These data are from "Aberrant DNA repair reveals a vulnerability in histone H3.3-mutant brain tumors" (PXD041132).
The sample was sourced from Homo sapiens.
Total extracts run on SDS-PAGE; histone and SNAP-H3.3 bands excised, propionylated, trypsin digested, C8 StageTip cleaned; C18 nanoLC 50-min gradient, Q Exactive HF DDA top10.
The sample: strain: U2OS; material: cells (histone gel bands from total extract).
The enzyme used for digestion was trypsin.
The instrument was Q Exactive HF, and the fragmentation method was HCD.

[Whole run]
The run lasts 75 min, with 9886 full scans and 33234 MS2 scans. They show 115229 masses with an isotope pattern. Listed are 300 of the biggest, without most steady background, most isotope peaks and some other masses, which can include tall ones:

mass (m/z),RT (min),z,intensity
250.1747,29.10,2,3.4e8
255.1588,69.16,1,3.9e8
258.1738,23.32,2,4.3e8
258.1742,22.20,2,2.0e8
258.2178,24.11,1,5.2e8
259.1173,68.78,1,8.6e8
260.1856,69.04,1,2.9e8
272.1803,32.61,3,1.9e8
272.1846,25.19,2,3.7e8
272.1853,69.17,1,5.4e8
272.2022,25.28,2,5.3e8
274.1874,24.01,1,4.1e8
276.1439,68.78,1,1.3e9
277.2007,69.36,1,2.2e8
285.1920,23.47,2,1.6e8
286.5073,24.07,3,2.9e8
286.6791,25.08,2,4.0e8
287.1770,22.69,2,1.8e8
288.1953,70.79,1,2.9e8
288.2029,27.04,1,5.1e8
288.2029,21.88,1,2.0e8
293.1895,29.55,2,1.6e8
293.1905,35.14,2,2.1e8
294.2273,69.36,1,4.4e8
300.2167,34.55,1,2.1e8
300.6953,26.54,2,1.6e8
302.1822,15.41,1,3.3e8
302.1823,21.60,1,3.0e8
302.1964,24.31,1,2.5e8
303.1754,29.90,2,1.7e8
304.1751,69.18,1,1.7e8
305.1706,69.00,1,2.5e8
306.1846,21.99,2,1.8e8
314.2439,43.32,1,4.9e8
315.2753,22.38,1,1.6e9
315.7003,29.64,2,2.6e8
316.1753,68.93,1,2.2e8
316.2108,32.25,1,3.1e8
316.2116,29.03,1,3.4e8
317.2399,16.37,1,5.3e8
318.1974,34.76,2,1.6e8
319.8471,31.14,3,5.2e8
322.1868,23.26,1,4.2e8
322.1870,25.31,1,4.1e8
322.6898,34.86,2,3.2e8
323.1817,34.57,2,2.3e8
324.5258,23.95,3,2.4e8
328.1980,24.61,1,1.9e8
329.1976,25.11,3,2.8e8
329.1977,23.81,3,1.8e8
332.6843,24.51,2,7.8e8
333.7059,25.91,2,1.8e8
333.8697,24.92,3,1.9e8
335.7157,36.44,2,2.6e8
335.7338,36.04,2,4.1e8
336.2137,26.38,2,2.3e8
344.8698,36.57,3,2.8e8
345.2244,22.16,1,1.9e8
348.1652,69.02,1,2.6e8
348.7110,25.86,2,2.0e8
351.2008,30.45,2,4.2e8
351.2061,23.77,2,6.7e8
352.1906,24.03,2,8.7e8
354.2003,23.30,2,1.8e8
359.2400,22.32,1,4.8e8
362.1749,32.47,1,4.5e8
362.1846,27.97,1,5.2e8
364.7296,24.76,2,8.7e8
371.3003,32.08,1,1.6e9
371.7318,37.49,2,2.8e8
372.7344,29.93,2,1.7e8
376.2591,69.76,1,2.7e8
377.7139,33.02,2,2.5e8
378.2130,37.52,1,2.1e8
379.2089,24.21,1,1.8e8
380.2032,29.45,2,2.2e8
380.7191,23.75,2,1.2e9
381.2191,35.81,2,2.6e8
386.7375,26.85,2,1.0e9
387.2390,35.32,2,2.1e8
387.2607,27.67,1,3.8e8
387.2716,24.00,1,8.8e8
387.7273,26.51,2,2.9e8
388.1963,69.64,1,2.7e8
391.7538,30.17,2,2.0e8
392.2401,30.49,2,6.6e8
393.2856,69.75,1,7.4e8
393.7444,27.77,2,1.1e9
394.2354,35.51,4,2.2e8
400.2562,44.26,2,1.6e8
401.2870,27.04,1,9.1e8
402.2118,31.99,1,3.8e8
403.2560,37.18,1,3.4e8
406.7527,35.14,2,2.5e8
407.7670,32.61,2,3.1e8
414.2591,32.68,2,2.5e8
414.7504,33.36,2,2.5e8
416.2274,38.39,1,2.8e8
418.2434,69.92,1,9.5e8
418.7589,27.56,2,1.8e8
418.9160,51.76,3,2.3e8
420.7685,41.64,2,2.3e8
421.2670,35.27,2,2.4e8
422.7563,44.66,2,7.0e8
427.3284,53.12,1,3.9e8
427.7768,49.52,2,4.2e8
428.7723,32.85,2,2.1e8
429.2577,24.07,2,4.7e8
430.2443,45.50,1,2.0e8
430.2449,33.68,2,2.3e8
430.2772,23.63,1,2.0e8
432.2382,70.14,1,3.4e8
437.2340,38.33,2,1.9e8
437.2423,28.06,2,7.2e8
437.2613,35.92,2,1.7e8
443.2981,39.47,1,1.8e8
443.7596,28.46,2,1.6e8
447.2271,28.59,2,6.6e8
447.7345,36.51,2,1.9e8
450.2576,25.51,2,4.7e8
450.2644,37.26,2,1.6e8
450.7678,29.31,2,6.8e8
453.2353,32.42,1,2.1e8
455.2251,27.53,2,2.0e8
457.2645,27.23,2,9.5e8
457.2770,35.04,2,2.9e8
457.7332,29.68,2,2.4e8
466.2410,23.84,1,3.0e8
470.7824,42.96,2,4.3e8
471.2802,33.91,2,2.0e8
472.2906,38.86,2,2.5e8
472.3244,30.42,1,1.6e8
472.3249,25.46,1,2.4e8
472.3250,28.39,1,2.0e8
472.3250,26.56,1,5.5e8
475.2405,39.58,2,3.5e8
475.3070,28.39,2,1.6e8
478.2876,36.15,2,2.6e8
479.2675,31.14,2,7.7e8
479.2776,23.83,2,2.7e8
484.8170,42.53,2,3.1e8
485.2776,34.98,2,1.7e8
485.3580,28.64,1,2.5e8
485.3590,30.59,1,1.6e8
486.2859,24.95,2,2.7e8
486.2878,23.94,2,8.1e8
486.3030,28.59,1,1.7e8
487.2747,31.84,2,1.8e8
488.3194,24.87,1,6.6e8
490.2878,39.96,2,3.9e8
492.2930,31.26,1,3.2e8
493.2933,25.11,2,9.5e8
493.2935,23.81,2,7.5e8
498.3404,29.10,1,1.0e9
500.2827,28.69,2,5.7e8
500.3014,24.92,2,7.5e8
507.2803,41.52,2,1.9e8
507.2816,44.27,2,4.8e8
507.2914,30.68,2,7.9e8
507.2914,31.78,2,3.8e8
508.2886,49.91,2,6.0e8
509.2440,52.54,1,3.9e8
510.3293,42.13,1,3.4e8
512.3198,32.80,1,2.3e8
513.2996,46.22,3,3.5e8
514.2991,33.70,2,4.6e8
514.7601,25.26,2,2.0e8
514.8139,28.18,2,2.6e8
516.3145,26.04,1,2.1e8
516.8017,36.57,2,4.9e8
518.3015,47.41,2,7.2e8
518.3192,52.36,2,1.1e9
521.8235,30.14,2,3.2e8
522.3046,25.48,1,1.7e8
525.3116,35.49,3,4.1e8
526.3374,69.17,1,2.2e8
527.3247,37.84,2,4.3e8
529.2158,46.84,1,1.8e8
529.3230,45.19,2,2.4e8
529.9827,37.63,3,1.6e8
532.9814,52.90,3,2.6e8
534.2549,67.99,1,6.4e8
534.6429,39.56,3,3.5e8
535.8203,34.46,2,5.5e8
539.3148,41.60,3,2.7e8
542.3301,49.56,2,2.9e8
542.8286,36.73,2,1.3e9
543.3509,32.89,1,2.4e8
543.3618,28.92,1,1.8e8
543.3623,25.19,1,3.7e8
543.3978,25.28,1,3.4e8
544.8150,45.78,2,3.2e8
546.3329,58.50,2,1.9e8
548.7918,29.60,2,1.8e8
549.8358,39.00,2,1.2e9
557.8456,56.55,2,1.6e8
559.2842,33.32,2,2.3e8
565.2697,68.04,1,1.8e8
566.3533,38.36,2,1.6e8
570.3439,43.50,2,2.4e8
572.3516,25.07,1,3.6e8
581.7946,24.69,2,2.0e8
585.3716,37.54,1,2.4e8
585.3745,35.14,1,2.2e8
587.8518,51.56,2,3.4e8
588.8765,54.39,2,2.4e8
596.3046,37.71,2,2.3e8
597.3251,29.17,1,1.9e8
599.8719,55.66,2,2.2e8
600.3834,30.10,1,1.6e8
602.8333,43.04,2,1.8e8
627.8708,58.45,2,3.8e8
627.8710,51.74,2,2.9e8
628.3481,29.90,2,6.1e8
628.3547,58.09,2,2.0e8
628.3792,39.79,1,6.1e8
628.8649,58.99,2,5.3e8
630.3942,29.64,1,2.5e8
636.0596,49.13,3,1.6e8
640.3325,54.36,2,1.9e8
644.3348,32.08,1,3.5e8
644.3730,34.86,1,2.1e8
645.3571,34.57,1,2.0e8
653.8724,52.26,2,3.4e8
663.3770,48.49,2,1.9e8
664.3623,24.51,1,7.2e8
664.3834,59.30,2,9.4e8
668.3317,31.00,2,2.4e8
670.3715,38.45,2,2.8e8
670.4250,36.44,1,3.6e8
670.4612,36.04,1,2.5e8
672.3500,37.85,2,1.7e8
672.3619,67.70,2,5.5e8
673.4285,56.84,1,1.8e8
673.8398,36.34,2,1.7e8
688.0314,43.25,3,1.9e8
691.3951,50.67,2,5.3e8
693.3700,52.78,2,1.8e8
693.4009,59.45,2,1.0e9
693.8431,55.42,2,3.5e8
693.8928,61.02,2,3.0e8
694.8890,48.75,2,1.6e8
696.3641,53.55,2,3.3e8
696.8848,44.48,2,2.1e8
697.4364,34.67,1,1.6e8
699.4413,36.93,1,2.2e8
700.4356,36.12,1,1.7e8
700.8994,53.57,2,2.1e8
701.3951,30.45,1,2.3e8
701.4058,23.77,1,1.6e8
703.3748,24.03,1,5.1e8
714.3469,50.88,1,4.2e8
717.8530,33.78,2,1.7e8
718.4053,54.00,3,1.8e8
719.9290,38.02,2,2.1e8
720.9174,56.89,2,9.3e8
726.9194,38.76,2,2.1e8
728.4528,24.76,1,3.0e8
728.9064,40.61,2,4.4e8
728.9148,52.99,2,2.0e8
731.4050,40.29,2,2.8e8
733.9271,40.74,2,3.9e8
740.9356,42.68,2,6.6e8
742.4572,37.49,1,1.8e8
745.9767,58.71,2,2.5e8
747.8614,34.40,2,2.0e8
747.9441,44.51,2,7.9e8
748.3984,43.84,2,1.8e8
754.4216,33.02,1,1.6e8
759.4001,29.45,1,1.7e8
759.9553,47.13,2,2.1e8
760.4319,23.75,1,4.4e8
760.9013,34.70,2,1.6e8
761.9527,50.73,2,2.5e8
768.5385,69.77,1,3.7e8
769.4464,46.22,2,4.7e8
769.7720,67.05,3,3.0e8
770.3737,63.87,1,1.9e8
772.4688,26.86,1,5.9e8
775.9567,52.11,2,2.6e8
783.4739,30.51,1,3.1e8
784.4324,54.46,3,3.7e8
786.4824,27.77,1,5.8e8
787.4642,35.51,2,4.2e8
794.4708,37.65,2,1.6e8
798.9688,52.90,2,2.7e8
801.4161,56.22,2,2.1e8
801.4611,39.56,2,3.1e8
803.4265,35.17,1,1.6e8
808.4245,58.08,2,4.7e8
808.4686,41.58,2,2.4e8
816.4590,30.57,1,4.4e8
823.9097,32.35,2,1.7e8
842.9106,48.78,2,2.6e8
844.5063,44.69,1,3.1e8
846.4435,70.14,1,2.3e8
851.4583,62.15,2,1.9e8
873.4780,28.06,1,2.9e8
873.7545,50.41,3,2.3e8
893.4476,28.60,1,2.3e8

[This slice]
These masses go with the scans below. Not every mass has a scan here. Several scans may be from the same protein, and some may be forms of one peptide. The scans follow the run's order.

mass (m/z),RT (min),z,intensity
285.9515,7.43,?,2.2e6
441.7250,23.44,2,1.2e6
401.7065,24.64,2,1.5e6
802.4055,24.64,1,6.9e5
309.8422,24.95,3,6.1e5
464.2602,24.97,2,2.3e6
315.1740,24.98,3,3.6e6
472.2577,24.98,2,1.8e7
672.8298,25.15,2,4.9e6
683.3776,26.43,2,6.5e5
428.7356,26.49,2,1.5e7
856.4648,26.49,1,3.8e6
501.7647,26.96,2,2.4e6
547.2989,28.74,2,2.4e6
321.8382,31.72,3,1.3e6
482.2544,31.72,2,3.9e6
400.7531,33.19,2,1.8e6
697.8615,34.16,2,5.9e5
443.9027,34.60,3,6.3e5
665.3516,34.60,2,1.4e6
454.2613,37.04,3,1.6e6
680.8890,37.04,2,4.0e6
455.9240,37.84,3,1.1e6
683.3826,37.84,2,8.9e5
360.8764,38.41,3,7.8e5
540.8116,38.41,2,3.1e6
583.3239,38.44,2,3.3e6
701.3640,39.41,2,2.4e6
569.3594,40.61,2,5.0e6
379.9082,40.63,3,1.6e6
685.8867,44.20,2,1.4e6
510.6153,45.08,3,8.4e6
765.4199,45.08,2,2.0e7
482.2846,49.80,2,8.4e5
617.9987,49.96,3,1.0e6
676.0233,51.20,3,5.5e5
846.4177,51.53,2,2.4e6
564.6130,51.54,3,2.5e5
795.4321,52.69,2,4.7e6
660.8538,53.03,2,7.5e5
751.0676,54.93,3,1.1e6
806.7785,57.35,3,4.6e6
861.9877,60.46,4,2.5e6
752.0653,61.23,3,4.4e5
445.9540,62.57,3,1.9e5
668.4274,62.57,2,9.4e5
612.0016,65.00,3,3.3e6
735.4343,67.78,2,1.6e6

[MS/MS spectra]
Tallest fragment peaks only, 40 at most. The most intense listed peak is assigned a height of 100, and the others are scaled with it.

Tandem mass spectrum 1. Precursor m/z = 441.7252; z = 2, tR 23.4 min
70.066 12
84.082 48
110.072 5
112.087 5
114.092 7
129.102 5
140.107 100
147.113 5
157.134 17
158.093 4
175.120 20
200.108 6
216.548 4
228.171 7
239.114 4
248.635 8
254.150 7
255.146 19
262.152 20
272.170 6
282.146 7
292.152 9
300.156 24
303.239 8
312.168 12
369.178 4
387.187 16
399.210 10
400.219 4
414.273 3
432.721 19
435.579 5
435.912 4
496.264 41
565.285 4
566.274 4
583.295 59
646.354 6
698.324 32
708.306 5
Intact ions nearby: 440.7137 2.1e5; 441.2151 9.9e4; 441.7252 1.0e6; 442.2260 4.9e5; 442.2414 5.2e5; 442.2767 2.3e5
Peak annotations: imm(P) (70.066), imm(H) (110.072), imm(R-NH3) (112.087), a1 (157.134), y1-NH3 (158.093), y1 (175.120), y4^2 (248.635), y2 (262.152), b2-H2O (282.146), y5^2 (292.152), b2 (300.156), b3-H2O (369.178), b3 (387.187), y3 (399.210), parent-H2O^2 (432.721), y4 (496.264), y5-H2O (565.285), y5-NH3 (566.274), y5 (583.295), y6 (698.324)
Hits:
1. K[Propionyl]DSPHSR, probability 60%
2. [Propionyl]-KDSPHSR, probability 30%
The doubt is over which residue is modified.
Source protein: Periphilin-1 (PPHLN1, Q8NEY8)

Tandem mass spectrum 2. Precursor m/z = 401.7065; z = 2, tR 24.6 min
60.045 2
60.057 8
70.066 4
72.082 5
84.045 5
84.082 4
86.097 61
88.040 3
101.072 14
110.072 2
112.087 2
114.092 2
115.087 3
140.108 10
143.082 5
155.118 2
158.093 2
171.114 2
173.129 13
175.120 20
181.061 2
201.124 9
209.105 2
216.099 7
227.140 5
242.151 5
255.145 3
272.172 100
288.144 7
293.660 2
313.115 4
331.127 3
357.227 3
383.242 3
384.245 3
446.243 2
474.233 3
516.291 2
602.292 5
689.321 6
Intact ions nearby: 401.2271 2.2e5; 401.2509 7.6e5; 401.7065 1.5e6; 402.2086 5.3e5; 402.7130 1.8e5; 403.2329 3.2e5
Peak annotations: imm(S) (60.045), imm(P) (70.066), imm(Q-NH3) (84.045), imm(L/I) (86.097), imm(D) (88.040), imm(Q) (101.072), imm(R-NH3) (112.087), y1-NH3 (158.093), a2 (173.129), y1 (175.120), b2 (201.124), internal-SQ (216.099), y2-NH3 (255.145), y2 (272.172), internal-QSD-H2O (313.115), internal-QSD (331.127), y4 (474.233), y5 (602.292), y6 (689.321)
Hits:
1. LSQSDPR, probability 98%
Source protein: Hypoxia-inducible factor 1-alpha inhibitor (HIF1AN, Q9NWT6)

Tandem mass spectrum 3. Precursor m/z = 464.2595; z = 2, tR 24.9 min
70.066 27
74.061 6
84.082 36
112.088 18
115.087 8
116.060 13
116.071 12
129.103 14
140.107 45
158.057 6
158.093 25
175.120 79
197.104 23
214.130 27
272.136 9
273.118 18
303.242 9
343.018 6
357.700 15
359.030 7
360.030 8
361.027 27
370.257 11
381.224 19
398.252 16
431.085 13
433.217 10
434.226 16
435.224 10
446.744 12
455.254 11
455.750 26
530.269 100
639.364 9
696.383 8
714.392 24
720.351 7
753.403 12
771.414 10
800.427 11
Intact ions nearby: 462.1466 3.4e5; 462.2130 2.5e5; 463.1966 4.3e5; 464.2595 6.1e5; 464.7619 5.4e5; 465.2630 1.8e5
Peak annotations: imm(P) (70.066), imm(R-NH3) (112.088), y1-NH3 (158.093), y1 (175.120), b2-NH3 (197.104), b2 (214.130), y3-NH3 (272.136), y7^2 (357.700), a3 (370.257), b3-NH3 (381.224), b3 (398.252), y5 (433.217), parent-H2O^2 (455.254), parent-NH3^2 (455.750), y6 (530.269), b6 (639.364), b7 (696.383), y7 (714.392), b8 (753.403)
Hits:
1. GRK[Propionyl]PGSGGR, probability 90%
Source protein: Dr1-associated corepressor (DRAP1, Q14919)

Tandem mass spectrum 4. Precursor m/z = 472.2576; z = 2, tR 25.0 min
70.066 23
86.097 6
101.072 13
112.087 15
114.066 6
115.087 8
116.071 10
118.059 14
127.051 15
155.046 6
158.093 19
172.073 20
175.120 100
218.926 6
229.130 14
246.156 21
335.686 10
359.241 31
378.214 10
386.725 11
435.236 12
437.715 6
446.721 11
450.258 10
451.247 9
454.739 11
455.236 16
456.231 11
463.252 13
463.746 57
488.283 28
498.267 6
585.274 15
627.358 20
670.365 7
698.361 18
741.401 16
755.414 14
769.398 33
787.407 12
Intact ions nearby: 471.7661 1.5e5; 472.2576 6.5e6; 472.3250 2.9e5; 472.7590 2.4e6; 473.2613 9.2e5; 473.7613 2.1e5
Peak annotations: imm(L/I) (86.097), imm(Q) (101.072), imm(R-NH3) (112.087), b2-NH3 (155.046), y1-NH3 (158.093), b2 (172.073), y1 (175.120), y2-NH3 (229.130), y2 (246.156), y3 (359.241), y6-NH3^2 (378.214), y6^2 (386.725), y7-NH3^2 (435.236), b4 (456.231), parent-H2O^2 (463.252), parent-NH3^2 (463.746), y4 (488.283), b5 (585.274), y5-NH3 (627.358), a6 (670.365), b6 (698.361), a7 (741.401), y6-NH3 (755.414), b7 (769.398)
Hits:
1. GNQRELAR, probability 99%
Source protein: Small EDRK-rich factor 2 (SERF2, P84101) (or a close relative)

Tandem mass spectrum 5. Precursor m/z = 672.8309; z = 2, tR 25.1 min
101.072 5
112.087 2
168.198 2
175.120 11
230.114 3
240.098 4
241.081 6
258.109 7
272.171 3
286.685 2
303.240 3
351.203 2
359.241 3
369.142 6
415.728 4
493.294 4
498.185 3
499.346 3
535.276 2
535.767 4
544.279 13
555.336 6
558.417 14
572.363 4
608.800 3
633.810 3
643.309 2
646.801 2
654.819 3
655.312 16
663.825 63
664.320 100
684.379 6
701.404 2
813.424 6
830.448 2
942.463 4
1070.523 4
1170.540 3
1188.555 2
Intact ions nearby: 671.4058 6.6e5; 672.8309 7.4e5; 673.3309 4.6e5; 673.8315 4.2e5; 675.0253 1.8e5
Peak annotations: a1 (101.072), imm(R-NH3) (112.087), y1 (175.120), a2 (230.114), b2-H2O (240.098), b2-NH3 (241.081), b2 (258.109), y5^2 (351.203), y2 (359.241), b3-NH3 (369.142), y6^2 (415.728), b4-NH3 (498.185), y8-H2O^2 (535.276), y8-NH3^2 (535.767), y8^2 (544.279), y4-NH3 (555.336), y4 (572.363), y9^2 (608.800), parent-H2O^2 (663.825), parent-NH3^2 (664.320), y5-NH3 (684.379), y5 (701.404), y6-NH3 (813.424), y6 (830.448), y7-NH3 (942.463), y8-NH3 (1070.523), b9 (1170.540)
Hits:
1. QEQEEEGRK[Propionyl]R, probability 90%
Source protein: Cytosolic acyl coenzyme A thioester hydrolase (ACOT7, O00154)

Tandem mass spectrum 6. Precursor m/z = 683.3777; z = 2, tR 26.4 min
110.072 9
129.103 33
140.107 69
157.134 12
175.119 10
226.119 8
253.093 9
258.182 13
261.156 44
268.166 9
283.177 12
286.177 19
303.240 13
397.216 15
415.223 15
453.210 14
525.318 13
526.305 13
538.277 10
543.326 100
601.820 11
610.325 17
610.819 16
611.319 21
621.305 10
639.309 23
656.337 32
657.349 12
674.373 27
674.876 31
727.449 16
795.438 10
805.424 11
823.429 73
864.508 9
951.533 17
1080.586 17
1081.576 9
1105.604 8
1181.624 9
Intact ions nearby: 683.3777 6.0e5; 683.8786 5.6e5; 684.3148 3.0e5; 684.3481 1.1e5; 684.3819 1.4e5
Peak annotations: imm(H) (110.072), y1-H2O (129.103), a1 (157.134), a2 (258.182), y2 (261.156), b2-H2O (268.166), internal-PGK (283.177), b2 (286.177), b3 (415.223), y5-NH3 (526.305), y5 (543.326), b10-NH3^2 (601.820), b10^2 (610.325), a5 (611.319), b5-H2O (621.305), b5 (639.309), parent-H2O^2 (674.373), parent-NH3^2 (674.876), y6 (727.449), a6 (795.438), b6-H2O (805.424), b6 (823.429), y7 (864.508), y8 (951.533), y9 (1080.586), b9 (1105.604), y10 (1181.624)
Hits:
1. [Propionyl]-KTESHK[Propionyl]PGKNK, probability 80%
2. K[Propionyl]TESHK[Propionyl]PGKNK, probability 10%
The doubt is over which residue is modified.
Source protein: Histone H2A type 2-B (H2AC21, Q8IUE6)

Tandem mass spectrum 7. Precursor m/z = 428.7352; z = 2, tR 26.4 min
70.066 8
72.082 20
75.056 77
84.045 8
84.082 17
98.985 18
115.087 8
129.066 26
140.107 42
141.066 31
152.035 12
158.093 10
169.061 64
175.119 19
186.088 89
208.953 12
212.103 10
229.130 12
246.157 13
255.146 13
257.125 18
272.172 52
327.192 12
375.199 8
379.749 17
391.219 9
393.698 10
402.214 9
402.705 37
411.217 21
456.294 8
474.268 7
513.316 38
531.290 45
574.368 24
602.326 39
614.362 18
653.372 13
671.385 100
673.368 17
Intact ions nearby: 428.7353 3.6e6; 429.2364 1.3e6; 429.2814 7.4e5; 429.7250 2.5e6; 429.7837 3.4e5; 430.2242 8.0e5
Peak annotations: imm(P) (70.066), imm(Q-NH3) (84.045), a2 (158.093), b2-NH3 (169.061), y1 (175.119), b2 (186.088), y2-NH3 (255.146), y2 (272.172), y6-H2O^2 (327.192), y7-H2O^2 (391.219), y3 (456.294), y4 (513.316), y5 (614.362), y6-H2O (653.372), y6 (671.385)
Hits:
1. GQGTGK[Propionyl]PR, probability 90%
Source protein: NADPH:adrenodoxin oxidoreductase, mitochondrial (FDXR, P22570)

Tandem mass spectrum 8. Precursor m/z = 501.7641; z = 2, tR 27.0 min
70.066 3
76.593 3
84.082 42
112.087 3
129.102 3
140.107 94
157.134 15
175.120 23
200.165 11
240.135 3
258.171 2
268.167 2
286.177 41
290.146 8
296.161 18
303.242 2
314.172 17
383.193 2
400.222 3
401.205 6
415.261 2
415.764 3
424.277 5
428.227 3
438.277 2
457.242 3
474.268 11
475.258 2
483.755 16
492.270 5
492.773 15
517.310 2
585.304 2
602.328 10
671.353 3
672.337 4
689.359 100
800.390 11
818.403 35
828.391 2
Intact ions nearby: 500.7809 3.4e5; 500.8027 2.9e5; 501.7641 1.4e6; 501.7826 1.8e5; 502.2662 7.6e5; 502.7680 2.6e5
Peak annotations: imm(R-NH3) (112.087), a1 (157.134), y1 (175.120), a2 (286.177), y2 (290.146), b2-H2O (296.161), b2 (314.172), b3-H2O (383.193), internal-SQK[Propionyl] (400.222), b3 (401.205), y3-NH3 (457.242), y3 (474.268), y4-NH3 (585.304), y4 (602.328), y5-H2O (671.353), y5-NH3 (672.337), y5 (689.359), y6-H2O (800.390), y6 (818.403)
Hits:
1. K[Propionyl]ESQK[Propionyl]DR, probability 80%
2. [Propionyl]-KESQK[Propionyl]DR, probability 10%
The doubt is over which residue is modified.
Source protein: SERPINE1 mRNA-binding protein 1 (SERBP1, Q8NC51)

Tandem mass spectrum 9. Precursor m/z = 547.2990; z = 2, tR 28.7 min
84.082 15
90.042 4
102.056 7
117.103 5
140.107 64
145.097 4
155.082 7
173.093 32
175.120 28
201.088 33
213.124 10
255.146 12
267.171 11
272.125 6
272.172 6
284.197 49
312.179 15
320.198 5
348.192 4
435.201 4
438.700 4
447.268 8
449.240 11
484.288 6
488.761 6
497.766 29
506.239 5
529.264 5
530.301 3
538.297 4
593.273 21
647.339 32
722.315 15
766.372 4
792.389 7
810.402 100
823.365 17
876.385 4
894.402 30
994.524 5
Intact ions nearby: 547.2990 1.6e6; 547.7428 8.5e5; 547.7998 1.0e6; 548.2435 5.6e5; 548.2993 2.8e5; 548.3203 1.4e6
Peak annotations: y1 (175.120), b2-NH3 (267.171), b2 (284.197), y2 (312.179), internal-K[Propionyl]Y-CO (320.198), internal-K[Propionyl]Y (348.192), y3 (449.240), y7-H2O^2 (488.761), y7^2 (497.766), y4-NH3 (529.264), b4-H2O (530.301), parent-H2O^2 (538.297), y5 (647.339), y6-H2O (792.389), y6 (810.402), y7 (994.524)
Hits:
1. VK[Propionyl]YTPHHR, probability 90%
Source protein: Glutamine--tRNA ligase (QARS1, P47897)

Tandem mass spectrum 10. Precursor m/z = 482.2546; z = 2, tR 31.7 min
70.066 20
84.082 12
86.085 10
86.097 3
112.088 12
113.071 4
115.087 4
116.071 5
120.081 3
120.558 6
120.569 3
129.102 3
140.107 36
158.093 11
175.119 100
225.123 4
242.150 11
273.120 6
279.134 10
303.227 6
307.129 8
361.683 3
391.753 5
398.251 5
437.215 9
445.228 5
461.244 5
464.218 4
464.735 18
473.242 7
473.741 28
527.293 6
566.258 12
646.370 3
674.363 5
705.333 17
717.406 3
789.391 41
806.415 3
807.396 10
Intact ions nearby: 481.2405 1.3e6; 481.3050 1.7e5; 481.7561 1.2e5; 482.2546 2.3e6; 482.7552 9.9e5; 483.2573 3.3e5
Peak annotations: imm(R-NH3) (112.088), imm(F) (120.081), y1-NH3 (158.093), y1 (175.119), b2-NH3 (225.123), b2 (242.150), y2-NH3 (273.120), y5^2 (361.683), b3 (398.251), y3 (437.215), y6-NH3^2 (445.228), parent-NH3^2 (473.741), b4 (527.293), y4 (566.258), a5 (646.370), b5 (674.363), y5-NH3 (705.333), b6 (789.391)
Hits:
1. GK[Propionyl]REFDR, probability 90%
Source protein: SERPINE1 mRNA-binding protein 1 (SERBP1, Q8NC51)

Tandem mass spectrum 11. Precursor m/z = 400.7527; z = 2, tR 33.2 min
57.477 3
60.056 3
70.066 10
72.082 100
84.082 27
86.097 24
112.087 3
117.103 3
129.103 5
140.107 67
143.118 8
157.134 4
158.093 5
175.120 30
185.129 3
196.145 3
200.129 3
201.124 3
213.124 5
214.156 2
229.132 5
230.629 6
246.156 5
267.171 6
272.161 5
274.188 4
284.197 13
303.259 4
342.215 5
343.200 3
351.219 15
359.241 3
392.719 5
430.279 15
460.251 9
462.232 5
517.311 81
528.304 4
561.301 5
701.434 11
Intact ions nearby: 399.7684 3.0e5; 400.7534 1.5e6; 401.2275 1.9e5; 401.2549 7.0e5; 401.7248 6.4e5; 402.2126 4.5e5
Peak annotations: imm(V) (72.082), imm(L/I) (86.097), imm(R-NH3) (112.087), internal-AI-CO (157.134), y1-NH3 (158.093), y1 (175.120), internal-AI (185.129), b4-NH3^2 (213.124), y2-NH3 (229.132), y2 (246.156), b2-NH3 (267.171), internal-K[Propionyl]S (272.161), b2 (284.197), y3-NH3 (342.215), internal-K[Propionyl]SA (343.200), y6^2 (351.219), y3 (359.241), y4 (430.279), y5 (517.311), y6 (701.434)
Hits:
1. VK[Propionyl]SAIAR, probability 90%
Source protein: Glycerol-3-phosphate acyltransferase 4 (GPAT4, Q86UL3)

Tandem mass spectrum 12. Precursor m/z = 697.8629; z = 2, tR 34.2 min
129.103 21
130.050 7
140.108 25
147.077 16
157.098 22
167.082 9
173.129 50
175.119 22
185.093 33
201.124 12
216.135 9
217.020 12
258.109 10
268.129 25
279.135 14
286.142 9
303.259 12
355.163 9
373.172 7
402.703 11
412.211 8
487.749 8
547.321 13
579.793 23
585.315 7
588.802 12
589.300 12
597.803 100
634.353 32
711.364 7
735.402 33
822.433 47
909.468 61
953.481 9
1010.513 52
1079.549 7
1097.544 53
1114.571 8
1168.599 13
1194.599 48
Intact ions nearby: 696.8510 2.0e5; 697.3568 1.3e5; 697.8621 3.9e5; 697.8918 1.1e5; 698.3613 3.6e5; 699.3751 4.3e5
Peak annotations: internal-PS-CO (157.098), internal-PS-H2O (167.082), a2 (173.129), y1 (175.119), internal-PS (185.093), b2 (201.124), internal-PST-H2O (268.129), internal-PST (286.142), internal-PSTS (373.172), y4 (547.321), y11-H2O^2 (588.802), y11-H2O^2+i (589.300), y11^2 (597.803), y5 (634.353), y6 (735.402), y7 (822.433), y8 (909.468), y9 (1010.513), y10 (1097.544), y11 (1194.599)
Hits:
1. SLPSTSSTSSTK[Propionyl]R, probability 90%
Source protein: Nuclear factor 1 A-type (NFIA, Q12857)

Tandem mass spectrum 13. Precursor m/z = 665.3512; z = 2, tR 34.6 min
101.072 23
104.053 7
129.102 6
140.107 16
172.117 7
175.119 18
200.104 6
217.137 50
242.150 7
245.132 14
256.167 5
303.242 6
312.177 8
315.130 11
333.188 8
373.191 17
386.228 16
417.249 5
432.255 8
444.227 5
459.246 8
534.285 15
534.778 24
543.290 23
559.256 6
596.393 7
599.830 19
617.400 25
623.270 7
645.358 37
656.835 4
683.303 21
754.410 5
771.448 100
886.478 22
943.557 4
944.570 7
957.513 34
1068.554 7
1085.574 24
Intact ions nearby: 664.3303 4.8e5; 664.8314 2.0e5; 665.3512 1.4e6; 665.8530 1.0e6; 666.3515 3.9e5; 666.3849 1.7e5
Peak annotations: imm(Q) (101.072), imm(M) (104.053), y1 (175.119), internal-QA (200.104), a2 (217.137), internal-LQ (242.150), b2 (245.132), internal-QAD (315.130), y3 (333.188), b3 (373.191), y7^2 (386.228), y4 (432.255), b4 (444.227), y10-H2O^2 (534.285), y10-NH3^2 (534.778), y10^2 (543.290), b5 (559.256), y11^2 (599.830), parent-NH3^2 (656.835), y7 (771.448), y8 (886.478), y9 (957.513), y10-NH3 (1068.554), y10 (1085.574)
Hits:
1. MLQADPNKVSAR, probability 99%
Source protein: RNA-splicing ligase RtcB homolog (RTCB, Q9Y3I0)

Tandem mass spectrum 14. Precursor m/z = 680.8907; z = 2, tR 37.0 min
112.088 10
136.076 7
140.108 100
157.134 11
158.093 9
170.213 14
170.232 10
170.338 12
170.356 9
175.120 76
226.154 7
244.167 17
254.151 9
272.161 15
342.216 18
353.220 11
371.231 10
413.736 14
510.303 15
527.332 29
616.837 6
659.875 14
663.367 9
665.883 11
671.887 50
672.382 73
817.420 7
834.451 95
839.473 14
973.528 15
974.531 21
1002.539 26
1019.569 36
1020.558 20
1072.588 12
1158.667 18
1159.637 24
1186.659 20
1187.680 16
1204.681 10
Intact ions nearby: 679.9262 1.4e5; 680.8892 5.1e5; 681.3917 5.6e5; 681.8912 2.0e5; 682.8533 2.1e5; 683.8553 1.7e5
Peak annotations: imm(R-NH3) (112.088), imm(Y) (136.076), a1 (157.134), y1-NH3 (158.093), y1 (175.120), a2 (244.167), b2-H2O (254.151), b2 (272.161), y2-NH3 (342.216), b3-H2O (353.220), b3 (371.231), b4-NH3 (510.303), b4 (527.332), parent-H2O^2 (671.887), parent-NH3^2 (672.382), y7-NH3 (817.420), y7 (834.451), b8 (839.473), y8-NH3 (973.528), b9 (1002.539), y9-NH3 (1072.588), a10 (1158.667), y10-NH3 (1159.637), b10 (1186.659)
Hits:
1. K[Propionyl]SVRPGASYK[Propionyl]R, probability 85%
Source protein: Periphilin-1 (PPHLN1, Q8NEY8)

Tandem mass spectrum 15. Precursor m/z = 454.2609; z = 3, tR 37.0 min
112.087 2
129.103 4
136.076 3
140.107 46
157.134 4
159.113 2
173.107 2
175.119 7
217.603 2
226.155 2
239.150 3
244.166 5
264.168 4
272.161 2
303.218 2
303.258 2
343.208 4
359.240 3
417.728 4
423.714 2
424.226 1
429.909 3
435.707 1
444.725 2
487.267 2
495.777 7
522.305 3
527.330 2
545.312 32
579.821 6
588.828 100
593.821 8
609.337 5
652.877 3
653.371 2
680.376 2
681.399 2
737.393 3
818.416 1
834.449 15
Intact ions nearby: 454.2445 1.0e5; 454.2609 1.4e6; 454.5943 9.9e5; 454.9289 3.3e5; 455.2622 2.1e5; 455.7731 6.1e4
Same neutral mass as scan 14, in a different charge state and at about the same time. Recurring here: that scan's b2, b4, y1 and y7.
Peak annotations: imm(R-NH3) (112.087), imm(Y) (136.076), a1 (157.134), y1 (175.119), a2 (244.166), b4^2 (264.168), b2 (272.161), internal-SVR (343.208), y2 (359.240), y7^2 (417.728), y8-NH3^2 (487.267), y8^2 (495.777), y3 (522.305), b4 (527.330), y9^2 (545.312), y10-H2O^2 (579.821), y10^2 (588.828), y4 (609.337), y5 (680.376), b6 (681.399), y6 (737.393), y7 (834.449)
Hits:
1. K[Propionyl]SVRPGASYK[Propionyl]R, probability 70%
2. [Propionyl]-KSVRPGASYK[Propionyl]R, probability 15%
The doubt is over which residue is modified.
Source protein: Periphilin-1 (PPHLN1, Q8NEY8)

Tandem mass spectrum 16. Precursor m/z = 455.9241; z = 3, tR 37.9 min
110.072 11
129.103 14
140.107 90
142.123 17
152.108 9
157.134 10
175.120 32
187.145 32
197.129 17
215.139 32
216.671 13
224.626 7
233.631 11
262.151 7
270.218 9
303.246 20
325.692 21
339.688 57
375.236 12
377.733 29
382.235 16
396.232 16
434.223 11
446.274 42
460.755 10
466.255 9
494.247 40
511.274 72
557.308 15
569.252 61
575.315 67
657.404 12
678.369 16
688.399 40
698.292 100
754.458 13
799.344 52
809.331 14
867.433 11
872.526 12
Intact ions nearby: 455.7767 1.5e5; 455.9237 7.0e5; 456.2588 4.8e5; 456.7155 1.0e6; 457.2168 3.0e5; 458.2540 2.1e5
Peak annotations: imm(H) (110.072), y1 (175.120), y2 (262.151), b5^2 (339.688), y3 (375.236), b6^2 (396.232), y4 (446.274), b7^2 (460.755), a4 (466.255), b4 (494.247), y5-H2O (557.308), y5 (575.315), b5 (678.369), y6 (688.399), y7 (872.526)
Hits:
1. ERAHK[Propionyl]LEAISR, probability 90%
Source protein: Cyclin-Y (CCNY, Q8ND76)

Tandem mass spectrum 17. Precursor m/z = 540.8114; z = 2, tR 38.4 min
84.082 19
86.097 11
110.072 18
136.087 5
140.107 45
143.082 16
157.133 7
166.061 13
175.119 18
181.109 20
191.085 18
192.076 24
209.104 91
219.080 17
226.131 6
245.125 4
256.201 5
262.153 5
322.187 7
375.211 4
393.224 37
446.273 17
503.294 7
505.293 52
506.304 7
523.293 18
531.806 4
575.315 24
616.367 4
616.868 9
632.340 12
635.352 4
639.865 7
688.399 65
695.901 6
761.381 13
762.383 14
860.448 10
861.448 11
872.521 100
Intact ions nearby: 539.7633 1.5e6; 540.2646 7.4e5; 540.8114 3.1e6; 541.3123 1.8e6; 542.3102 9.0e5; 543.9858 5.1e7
Against scan 16, the neutral mass is about 285.14 Da lighter. Recurring here: that scan's y1, y2, y4, y5, y6 and y7. Shifted by that mass: that scan's b4 to 209.104 (b2 here), b5 to 393.224 (b3 here).
Peak annotations: imm(L/I) (86.097), imm(H) (110.072), y1 (175.119), a2 (181.109), b2 (209.104), y2-NH3 (245.125), y2 (262.153), internal-HK[Propionyl] (322.187), b3-H2O (375.211), b3 (393.224), y4 (446.273), y8^2 (505.293), b4 (506.304), parent-H2O^2 (531.806), y5 (575.315), b5 (635.352), y6 (688.399), y7 (872.521)
Hits:
1. AHK[Propionyl]LEAISR, probability 90%
Source protein: Cyclin-Y (CCNY, Q8ND76)

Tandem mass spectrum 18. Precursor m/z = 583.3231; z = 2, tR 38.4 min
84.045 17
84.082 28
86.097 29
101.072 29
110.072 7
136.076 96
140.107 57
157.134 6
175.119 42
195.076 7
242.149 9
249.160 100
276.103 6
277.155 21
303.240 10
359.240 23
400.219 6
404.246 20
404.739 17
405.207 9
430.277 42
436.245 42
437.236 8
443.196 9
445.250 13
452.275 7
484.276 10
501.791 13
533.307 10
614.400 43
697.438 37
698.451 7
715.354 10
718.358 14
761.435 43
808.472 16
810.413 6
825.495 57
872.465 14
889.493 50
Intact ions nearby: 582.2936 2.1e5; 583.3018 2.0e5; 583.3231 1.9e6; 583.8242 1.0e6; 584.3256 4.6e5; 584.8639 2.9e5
Peak annotations: imm(Q-NH3) (84.045), imm(L/I) (86.097), imm(Q) (101.072), imm(Y) (136.076), y1 (175.119), internal-LQ (242.149), a2 (249.160), internal-QM[Oxidation] (276.103), b2 (277.155), y2 (359.240), y3 (430.277), y6^2 (445.250), y7^2 (501.791), y4 (614.400), y5-CH4SO (697.438), b5-H2O (718.358), y5 (761.435), y6-CH4SO (825.495), y6-NH3 (872.465), y6 (889.493)
Hits:
1. YLQM[Oxidation]K[Propionyl]AK[Propionyl]R, probability 90%
Source protein: Cytosolic acyl coenzyme A thioester hydrolase (ACOT7, O00154)

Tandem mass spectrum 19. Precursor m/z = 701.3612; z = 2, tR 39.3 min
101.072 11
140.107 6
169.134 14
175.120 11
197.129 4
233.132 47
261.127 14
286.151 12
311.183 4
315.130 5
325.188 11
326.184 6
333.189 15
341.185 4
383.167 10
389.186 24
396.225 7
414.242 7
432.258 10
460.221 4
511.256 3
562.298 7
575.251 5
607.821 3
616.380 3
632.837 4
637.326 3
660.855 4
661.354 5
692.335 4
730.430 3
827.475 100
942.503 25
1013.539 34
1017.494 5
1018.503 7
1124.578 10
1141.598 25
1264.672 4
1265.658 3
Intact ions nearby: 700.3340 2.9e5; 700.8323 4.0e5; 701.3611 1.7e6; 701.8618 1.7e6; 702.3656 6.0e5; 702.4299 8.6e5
Relative to scan 13, the neutral mass is about 72.02 Da heavier. Recurring here: that scan's y1, y3 and y4.
Peak annotations: imm(Q) (101.072), y1 (175.120), b2-CH4SO (197.129), a2 (233.132), b2 (261.127), internal-QAD (315.130), b3-CH4SO (325.188), y3 (333.189), b3 (389.186), b4-CH4SO (396.225), y7^2 (414.242), y4 (432.258), b4 (460.221), y10-H2O^2 (562.298), b5 (575.251), y5 (616.380), y7 (827.475), y8 (942.503), y9 (1013.539), y10-NH3 (1124.578), y10 (1141.598)
Hits:
1. M[Oxidation]LQADPNK[Propionyl]VSAR, probability 90%
Source protein: RNA-splicing ligase RtcB homolog (RTCB, Q9Y3I0)

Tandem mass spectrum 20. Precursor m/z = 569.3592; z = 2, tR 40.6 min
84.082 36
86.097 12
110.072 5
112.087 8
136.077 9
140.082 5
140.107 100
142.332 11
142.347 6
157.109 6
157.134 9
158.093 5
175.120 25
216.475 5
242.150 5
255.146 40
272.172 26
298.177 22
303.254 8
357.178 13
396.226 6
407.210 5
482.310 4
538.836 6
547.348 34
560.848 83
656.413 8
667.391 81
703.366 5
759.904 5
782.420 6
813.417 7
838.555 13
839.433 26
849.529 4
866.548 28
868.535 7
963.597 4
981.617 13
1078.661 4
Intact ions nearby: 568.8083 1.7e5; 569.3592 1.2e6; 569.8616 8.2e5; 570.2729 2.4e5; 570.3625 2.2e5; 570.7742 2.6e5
Peak annotations: imm(L/I) (86.097), imm(R-NH3) (112.087), y1-H2O (157.109), y1-NH3 (158.093), y1 (175.120), y2-NH3 (255.146), y2 (272.172), y4 (482.310), parent-NH3^2 (560.848), b5 (656.413), a7 (838.555), b7-NH3 (849.529), b7 (866.548), y7 (868.535), b8 (963.597), y8 (981.617)
Hits:
1. RLK[Propionyl]TTPLPR, probability 90%
Source protein: Haloacid dehalogenase-like hydrolase domain-containing 5 (HDHD5, Q9BXW7)

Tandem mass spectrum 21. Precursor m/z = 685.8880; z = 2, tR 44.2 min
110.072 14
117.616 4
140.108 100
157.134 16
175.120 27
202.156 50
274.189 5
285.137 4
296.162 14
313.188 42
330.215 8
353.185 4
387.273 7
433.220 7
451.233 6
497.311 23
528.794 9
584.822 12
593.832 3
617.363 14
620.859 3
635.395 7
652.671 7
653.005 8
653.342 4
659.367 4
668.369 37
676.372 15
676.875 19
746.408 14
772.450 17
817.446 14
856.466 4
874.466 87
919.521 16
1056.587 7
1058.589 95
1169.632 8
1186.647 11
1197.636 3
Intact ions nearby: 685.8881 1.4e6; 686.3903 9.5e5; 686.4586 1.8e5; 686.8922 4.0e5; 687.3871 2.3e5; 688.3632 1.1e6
Peak annotations: a1 (157.134), y1 (175.120), y2 (274.189), b2-NH3 (296.162), b2 (313.188), y3 (387.273), b3 (497.311), y10-H2O^2 (584.822), y10^2 (593.832), y5 (617.363), y6 (746.408), y7 (817.446), y8 (874.466), y9 (1058.589), y10-NH3 (1169.632), y10 (1186.647)
Hits:
1. K[Propionyl]QK[Propionyl]GAETELVR, probability 90%
Source protein: 28S rRNA (cytosine(4447)-C(5))-methyltransferase (NOP2, P46087)

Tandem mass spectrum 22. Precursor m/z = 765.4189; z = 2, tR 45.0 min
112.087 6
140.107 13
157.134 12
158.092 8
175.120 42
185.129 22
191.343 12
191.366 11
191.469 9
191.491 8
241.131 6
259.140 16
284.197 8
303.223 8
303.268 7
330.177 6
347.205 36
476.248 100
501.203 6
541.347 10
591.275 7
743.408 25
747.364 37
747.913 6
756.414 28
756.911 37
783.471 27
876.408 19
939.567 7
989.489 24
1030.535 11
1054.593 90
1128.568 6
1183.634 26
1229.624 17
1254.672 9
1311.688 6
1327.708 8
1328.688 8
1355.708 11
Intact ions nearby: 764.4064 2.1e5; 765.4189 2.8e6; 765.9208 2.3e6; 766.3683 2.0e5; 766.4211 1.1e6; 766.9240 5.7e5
Peak annotations: imm(R-NH3) (112.087), a2 (157.134), y1-NH3 (158.092), y1 (175.120), b2 (185.129), y2-NH3 (259.140), b3 (284.197), y3-NH3 (330.177), y3 (347.205), y4 (476.248), b5 (541.347), y5 (591.275), y7 (747.364), parent-H2O^2 (756.414), parent-NH3^2 (756.911), b7 (783.471), y8 (876.408), b9 (939.567), y9 (989.489), b10 (1054.593), y10-NH3 (1128.568), b11 (1183.634), y11-NH3 (1229.624), b12 (1254.672), y12-H2O (1327.708), y12-NH3 (1328.688), b13 (1355.708)
Hits:
1. LAVTRLEGVDEATR, probability 99%
Source protein: NADPH:adrenodoxin oxidoreductase, mitochondrial (FDXR, P22570)

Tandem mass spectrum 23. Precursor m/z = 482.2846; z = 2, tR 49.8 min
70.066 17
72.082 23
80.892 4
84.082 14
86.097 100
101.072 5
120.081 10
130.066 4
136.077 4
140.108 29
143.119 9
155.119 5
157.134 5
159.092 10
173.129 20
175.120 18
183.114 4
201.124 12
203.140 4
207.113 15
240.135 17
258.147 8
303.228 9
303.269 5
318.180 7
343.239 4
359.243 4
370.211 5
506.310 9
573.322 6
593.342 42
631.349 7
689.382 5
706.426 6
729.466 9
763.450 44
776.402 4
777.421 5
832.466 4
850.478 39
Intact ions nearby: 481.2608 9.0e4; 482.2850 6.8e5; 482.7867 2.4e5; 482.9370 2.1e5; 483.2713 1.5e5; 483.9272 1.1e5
Peak annotations: imm(L/I) (86.097), imm(F) (120.081), a2 (173.129), y1 (175.120), b2-H2O (183.114), b2 (201.124), b3-H2O (240.135), b3 (258.147), y2 (359.243), y3 (506.310), y4 (593.342), y5 (706.426), y6 (763.450), y7-H2O (832.466), y7 (850.478)
Hits:
1. LSGLSFK[Propionyl]R, probability 90%
Source protein: MARCKS-related protein (MARCKSL1, P49006)

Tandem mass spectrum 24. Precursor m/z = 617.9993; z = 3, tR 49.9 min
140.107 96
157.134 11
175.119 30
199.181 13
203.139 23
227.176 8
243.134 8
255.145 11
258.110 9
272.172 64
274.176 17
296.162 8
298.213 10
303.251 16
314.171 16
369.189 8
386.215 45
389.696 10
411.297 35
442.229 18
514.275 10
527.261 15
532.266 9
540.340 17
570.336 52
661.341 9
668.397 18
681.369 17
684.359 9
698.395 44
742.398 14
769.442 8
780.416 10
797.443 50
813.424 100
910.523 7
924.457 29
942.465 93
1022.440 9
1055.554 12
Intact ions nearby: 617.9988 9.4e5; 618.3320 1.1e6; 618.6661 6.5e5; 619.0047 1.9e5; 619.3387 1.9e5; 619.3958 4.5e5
Peak annotations: y1 (175.119), a2 (199.181), b2 (227.176), internal-EI (243.134), y2-NH3 (255.145), internal-EQ (258.110), y2 (272.172), internal-K[Propionyl]E-H2O (296.162), internal-LK[Propionyl] (298.213), internal-K[Propionyl]E (314.171), y3-NH3 (369.189), y3 (386.215), b3 (411.297), internal-K[Propionyl]EQ (442.229), b4 (540.340), y4 (570.336), b5 (668.397), y5-NH3 (681.369), y5 (698.395), a6 (769.442), b6-NH3 (780.416), b6 (797.443), y6 (813.424), b7 (910.523), y7-H2O (924.457), y7 (942.465), y8 (1055.554)
Hits:
1. LLK[Propionyl]EQEIEDQK[Propionyl]NPR, probability 90%
Source protein: Serine palmitoyltransferase 1 (SPTLC1, O15269)

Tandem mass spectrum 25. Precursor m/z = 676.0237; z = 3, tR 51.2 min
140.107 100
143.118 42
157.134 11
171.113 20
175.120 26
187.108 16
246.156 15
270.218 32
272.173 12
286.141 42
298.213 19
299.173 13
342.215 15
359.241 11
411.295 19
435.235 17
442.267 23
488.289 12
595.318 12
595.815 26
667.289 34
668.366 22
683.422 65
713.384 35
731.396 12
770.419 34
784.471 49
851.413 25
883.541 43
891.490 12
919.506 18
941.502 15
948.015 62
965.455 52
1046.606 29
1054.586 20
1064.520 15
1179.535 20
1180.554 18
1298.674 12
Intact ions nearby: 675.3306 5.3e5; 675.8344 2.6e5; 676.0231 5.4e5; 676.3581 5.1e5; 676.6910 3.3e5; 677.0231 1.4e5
Peak annotations: y1 (175.120), internal-GGK[Propionyl] (299.173), y6^2 (342.215), y6 (683.422), y14^2 (770.419), y7 (784.471), y8 (883.541), y17^2 (919.506), y18^2 (948.015), y9 (1046.606)
Hits:
1. MGGGK[Propionyl]GAIDHYVTPVK[Propionyl]AGR, probability 85%
Source protein: Large ribosomal subunit protein uL16m (MRPL16, Q9NX20)

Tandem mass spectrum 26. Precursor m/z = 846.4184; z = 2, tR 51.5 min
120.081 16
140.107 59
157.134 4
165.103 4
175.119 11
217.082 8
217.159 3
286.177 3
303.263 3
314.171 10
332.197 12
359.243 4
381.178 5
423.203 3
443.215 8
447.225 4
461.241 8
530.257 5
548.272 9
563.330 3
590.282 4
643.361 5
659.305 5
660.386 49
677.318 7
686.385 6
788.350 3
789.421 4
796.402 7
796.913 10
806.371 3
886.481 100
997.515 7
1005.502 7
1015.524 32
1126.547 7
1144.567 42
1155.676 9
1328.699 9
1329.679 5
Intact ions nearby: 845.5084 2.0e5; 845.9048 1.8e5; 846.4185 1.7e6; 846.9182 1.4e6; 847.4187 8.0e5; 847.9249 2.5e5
Peak annotations: imm(F) (120.081), y1 (175.119), b2 (217.082), internal-K[Propionyl]E-CO (286.177), internal-K[Propionyl]E (314.171), internal-FK[Propionyl] (332.197), y2 (359.243), internal-PEPG (381.178), internal-K[Propionyl]EE (443.215), internal-DFK[Propionyl] (447.225), internal-FK[Propionyl]E (461.241), b4-H2O (530.257), b4 (548.272), y4 (563.330), internal-FK[Propionyl]EE (590.282), y5-NH3 (643.361), b5-H2O (659.305), y5 (660.386), b5 (677.318), b6-H2O (788.350), y6 (789.421), y7 (886.481), y8-H2O (997.515), y8 (1015.524), y9-H2O (1126.547), y9 (1144.567), y10 (1328.699)
Hits:
1. TDFK[Propionyl]EEPEPGFK[Propionyl]R, probability 90%
Source protein: Glutamine--tRNA ligase (QARS1, P47897)

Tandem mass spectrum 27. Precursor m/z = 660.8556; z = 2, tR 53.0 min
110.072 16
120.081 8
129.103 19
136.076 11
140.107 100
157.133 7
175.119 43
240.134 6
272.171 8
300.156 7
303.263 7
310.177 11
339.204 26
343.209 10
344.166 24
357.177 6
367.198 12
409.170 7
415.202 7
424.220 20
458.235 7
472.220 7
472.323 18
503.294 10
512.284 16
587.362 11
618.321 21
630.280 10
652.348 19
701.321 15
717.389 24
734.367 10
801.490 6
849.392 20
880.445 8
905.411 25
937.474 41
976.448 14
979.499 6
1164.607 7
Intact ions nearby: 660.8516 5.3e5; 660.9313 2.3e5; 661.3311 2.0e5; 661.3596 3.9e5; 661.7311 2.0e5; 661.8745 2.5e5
Peak annotations: imm(Y) (136.076), y1 (175.119), b4^2 (310.177), y3 (472.323), y4 (587.362), parent-NH3^2 (652.348), b5 (734.367), b6 (849.392), y8 (1164.607)
Hits:
1. RLYWDDLK[Propionyl]R, probability 85%
Source protein: Transferrin receptor protein 1 (TFRC, P02786)

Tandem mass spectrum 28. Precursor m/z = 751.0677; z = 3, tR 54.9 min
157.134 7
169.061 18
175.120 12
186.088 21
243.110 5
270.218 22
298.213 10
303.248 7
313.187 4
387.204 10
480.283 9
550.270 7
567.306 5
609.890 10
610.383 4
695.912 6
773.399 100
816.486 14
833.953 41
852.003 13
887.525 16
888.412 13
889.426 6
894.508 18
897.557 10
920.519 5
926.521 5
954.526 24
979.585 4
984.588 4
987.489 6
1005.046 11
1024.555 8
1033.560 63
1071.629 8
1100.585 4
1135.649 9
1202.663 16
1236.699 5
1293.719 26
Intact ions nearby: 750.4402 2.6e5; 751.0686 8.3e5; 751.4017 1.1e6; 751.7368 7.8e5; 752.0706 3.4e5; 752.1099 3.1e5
Peak annotations: b2-NH3 (169.061), y1 (175.120), b2 (186.088), b3 (243.110), internal-K[Propionyl]L-CO (270.218), internal-K[Propionyl]L (298.213), y6^2 (387.204), b10-H2O^2 (567.306), y6 (773.399), y13^2 (833.953), y15^2 (954.526), y8 (987.489), y16^2 (1005.046), y17-H2O^2 (1024.555), y17^2 (1033.560), y9 (1100.585)
Hits:
1. GQGTGK[Propionyl]PREK[Propionyl]LVDPQEMLR, probability 90%
Source protein: NADPH:adrenodoxin oxidoreductase, mitochondrial (FDXR, P22570)

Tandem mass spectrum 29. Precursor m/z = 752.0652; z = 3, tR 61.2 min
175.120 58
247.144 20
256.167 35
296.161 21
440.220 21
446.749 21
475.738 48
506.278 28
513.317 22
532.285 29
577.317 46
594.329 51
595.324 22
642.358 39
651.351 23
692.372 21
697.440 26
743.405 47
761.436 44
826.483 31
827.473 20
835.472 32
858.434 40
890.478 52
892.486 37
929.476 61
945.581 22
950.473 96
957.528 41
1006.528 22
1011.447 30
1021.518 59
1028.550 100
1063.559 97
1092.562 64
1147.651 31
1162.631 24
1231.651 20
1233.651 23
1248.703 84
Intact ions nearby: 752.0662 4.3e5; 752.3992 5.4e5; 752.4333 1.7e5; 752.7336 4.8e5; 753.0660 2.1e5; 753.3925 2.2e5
Peak annotations: y1 (175.120), internal-K[Propionyl]A (256.167), b9^2 (440.220), b10^2 (475.738), y3 (506.278), y4-CH4SO (513.317), b11^2 (532.285), y4 (577.317), y5-CH4SO (697.440), y5 (761.436), y6-CH4SO (826.483), y6 (890.478), b10 (950.473), y7-CH4SO (957.528), y7 (1021.518), b11 (1063.559), y8 (1092.562), b12 (1162.631), b13 (1233.651)
Hits:
1. GLGHQVATDALVAMEK[Propionyl]AM[Oxidation]K[Propionyl]R, probability 90%
Source protein: RNA-splicing ligase RtcB homolog (RTCB, Q9Y3I0)

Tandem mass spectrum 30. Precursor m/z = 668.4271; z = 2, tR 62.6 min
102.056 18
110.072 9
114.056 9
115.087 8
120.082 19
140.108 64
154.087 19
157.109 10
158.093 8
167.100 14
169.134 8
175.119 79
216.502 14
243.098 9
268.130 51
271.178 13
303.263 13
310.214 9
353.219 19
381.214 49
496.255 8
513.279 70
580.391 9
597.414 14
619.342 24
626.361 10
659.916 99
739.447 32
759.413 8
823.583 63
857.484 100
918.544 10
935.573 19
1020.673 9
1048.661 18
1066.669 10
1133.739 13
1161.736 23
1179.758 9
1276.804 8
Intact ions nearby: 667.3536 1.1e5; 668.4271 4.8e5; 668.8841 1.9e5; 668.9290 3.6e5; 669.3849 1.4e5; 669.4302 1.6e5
Peak annotations: y1-H2O (157.109), y1-NH3 (158.093), y1 (175.119), y2-NH3 (271.178), internal-IPV (310.214), b4-NH3 (496.255), b4 (513.279), y5-NH3 (580.391), y5 (597.414), b5 (626.361), parent-NH3^2 (659.916), b6 (739.447), y7 (823.583), b8-NH3 (918.544), b8 (935.573), b9 (1048.661), y9 (1066.669), b10 (1161.736), y10 (1179.758)
Hits:
1. RIQDLIPVLLR, probability 99%
Source protein: Atypical kinase COQ8B, mitochondrial (COQ8B, Q96D53)

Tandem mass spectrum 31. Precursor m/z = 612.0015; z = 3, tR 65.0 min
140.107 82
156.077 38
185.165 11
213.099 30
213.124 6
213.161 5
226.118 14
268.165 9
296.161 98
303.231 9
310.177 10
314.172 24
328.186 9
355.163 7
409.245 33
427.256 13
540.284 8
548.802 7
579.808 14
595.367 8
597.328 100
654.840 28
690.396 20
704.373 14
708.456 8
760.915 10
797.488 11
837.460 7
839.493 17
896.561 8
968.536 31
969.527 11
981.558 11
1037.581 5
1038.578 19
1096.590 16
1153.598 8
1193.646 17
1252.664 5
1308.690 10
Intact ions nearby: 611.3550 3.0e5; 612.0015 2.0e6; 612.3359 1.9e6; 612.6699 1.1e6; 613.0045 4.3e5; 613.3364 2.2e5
Peak annotations: y1 (156.077), internal-LV-CO (185.165), y2 (213.099), internal-LV (213.161), internal-PQ (226.118), b2-H2O (296.161), b2 (314.172), internal-LVD (328.186), internal-PQE (355.163), b3-H2O (409.245), b3 (427.256), y9-NH3^2 (540.284), y9^2 (548.802), y5 (595.367), y10^2 (597.328), y11^2 (654.840), y12^2 (704.373), y6 (708.456), y13^2 (760.915), y7 (839.493), y8 (968.536), y9 (1096.590), y10 (1193.646), y11 (1308.690)
Hits:
1. EK[Propionyl]LVDPQEMLRLLGH, probability 90%
Source protein: NADPH:adrenodoxin oxidoreductase, mitochondrial (FDXR, P22570)

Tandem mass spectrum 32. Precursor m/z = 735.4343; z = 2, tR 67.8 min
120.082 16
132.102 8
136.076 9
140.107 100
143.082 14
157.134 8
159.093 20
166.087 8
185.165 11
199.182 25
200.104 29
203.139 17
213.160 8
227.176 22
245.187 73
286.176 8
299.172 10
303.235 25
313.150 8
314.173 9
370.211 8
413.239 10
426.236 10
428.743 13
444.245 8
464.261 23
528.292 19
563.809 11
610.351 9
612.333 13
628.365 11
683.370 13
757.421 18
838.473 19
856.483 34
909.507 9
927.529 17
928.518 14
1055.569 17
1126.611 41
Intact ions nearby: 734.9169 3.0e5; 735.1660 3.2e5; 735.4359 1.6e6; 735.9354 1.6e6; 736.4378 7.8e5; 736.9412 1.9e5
Peak annotations: y1 (132.102), b2 (143.082), internal-VL-CO (185.165), internal-AQ (200.104), internal-VL (213.160), y2-H2O (227.176), y2 (245.187), internal-K[Propionyl]E-CO (286.176), internal-VAQ (299.172), b4-H2O (313.150), internal-K[Propionyl]E (314.173), internal-VAQA (370.211), internal-K[Propionyl]EV (413.239), b5-H2O (426.236), b8^2 (428.743), b5 (444.245), b9^2 (464.261), b10^2 (528.292), b11^2 (563.809), b6-H2O (610.351), b6 (628.365), b7 (757.421), b8-H2O (838.473), b8 (856.483), b9-H2O (909.507), b9 (927.529), b10 (1055.569), b11 (1126.611)
Hits:
1. AASTIK[Propionyl]EVAQAVLL, probability 90%
Source protein: Serine palmitoyltransferase 1 (SPTLC1, O15269)

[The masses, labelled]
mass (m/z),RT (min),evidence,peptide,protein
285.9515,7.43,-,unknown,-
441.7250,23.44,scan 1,K[Propionyl]DSPHSR (site uncertain),PPHLN1
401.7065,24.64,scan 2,LSQSDPR,HIF1AN
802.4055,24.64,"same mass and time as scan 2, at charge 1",LSQSDPR,HIF1AN
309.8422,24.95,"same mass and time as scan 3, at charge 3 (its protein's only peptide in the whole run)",GRK[Propionyl]PGSGGR,DRAP1 (rests on one peptide)
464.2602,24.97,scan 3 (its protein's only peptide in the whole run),GRK[Propionyl]PGSGGR,DRAP1 (rests on one peptide)
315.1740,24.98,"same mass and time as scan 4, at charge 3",GNQRELAR,SERF2 (or a close relative)
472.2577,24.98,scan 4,GNQRELAR,SERF2 (or a close relative)
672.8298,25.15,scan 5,QEQEEEGRK[Propionyl]R,ACOT7
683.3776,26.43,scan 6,[Propionyl]-KTESHK[Propionyl]PGKNK (site uncertain),H2AC21
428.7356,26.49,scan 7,GQGTGK[Propionyl]PR,FDXR
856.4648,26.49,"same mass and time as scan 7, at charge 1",GQGTGK[Propionyl]PR,FDXR
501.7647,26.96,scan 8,K[Propionyl]ESQK[Propionyl]DR (site uncertain),SERBP1
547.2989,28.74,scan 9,VK[Propionyl]YTPHHR,QARS1
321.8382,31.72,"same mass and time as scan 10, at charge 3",GK[Propionyl]REFDR,SERBP1
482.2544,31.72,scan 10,GK[Propionyl]REFDR,SERBP1
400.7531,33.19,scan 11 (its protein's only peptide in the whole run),VK[Propionyl]SAIAR,GPAT4 (rests on one peptide)
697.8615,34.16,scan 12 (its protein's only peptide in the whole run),SLPSTSSTSSTK[Propionyl]R,NFIA (rests on one peptide)
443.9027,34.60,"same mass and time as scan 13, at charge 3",MLQADPNKVSAR,RTCB
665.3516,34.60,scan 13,MLQADPNKVSAR,RTCB
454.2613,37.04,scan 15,K[Propionyl]SVRPGASYK[Propionyl]R (site uncertain),PPHLN1
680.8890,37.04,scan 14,K[Propionyl]SVRPGASYK[Propionyl]R,PPHLN1
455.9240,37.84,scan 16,ERAHK[Propionyl]LEAISR,CCNY
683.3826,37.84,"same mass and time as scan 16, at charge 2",ERAHK[Propionyl]LEAISR,CCNY
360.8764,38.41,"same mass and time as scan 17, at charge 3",AHK[Propionyl]LEAISR,CCNY
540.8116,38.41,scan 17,AHK[Propionyl]LEAISR,CCNY
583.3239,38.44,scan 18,YLQM[Oxidation]K[Propionyl]AK[Propionyl]R,ACOT7
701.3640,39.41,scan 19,M[Oxidation]LQADPNK[Propionyl]VSAR,RTCB
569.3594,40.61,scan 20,RLK[Propionyl]TTPLPR,HDHD5
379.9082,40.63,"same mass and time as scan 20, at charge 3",RLK[Propionyl]TTPLPR,HDHD5
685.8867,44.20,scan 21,K[Propionyl]QK[Propionyl]GAETELVR,NOP2
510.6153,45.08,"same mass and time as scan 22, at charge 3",LAVTRLEGVDEATR,FDXR
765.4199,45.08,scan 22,LAVTRLEGVDEATR,FDXR
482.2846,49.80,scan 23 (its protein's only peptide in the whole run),LSGLSFK[Propionyl]R,MARCKSL1 (rests on one peptide)
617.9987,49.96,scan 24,LLK[Propionyl]EQEIEDQK[Propionyl]NPR,SPTLC1
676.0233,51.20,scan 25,MGGGK[Propionyl]GAIDHYVTPVK[Propionyl]AGR,MRPL16
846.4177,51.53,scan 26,TDFK[Propionyl]EEPEPGFK[Propionyl]R,QARS1
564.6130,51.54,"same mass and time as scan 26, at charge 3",TDFK[Propionyl]EEPEPGFK[Propionyl]R,QARS1
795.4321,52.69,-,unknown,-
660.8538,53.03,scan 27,RLYWDDLK[Propionyl]R,TFRC
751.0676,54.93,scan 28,GQGTGK[Propionyl]PREK[Propionyl]LVDPQEMLR,FDXR
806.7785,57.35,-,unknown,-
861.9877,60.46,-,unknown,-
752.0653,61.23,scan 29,GLGHQVATDALVAMEK[Propionyl]AM[Oxidation]K[Propionyl]R,RTCB
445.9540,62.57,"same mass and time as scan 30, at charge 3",RIQDLIPVLLR,COQ8B
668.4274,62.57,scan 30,RIQDLIPVLLR,COQ8B
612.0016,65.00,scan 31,EK[Propionyl]LVDPQEMLRLLGH,FDXR
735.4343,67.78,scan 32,AASTIK[Propionyl]EVAQAVLL,SPTLC1

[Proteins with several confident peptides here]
- Scans 1, 14 and 15: 2 peptides of Periphilin-1 (PPHLN1, Q8NEY8). These scans cover residues 138-144 and 171-181 of its 458 residues.
- Scans 5 and 18: 2 peptides of Cytosolic acyl coenzyme A thioester hydrolase (ACOT7, O00154). These scans cover residues 184-193 and 365-372 of its 380 residues.
- Scans 7, 22, 28 and 31: 4 peptides of NADPH:adrenodoxin oxidoreductase, mitochondrial (FDXR, P22570). These scans cover residues 328-341 and 469-491 of its 491 residues.
- Scans 8 and 10: 2 peptides of SERPINE1 mRNA-binding protein 1 (SERBP1, Q8NC51). These scans cover residues 72-78 and 189-195 of its 408 residues.
- Scans 9 and 26: 2 peptides of Glutamine--tRNA ligase (QARS1, P47897). These scans cover residues 420-427 and 617-629 of its 775 residues.
- Scans 13, 19 and 29: 2 peptides of RNA-splicing ligase RtcB homolog (RTCB, Q9Y3I0). These scans cover residues 199-210 and 264-283 of its 505 residues.
- Scans 16 and 17: 2 peptides of Cyclin-Y (CCNY, Q8ND76). These scans cover residues 297-307 of its 341 residues.
- Scans 24 and 32: 2 peptides of Serine palmitoyltransferase 1 (SPTLC1, O15269). These scans cover residues 220-233 and 460-473 of its 473 residues.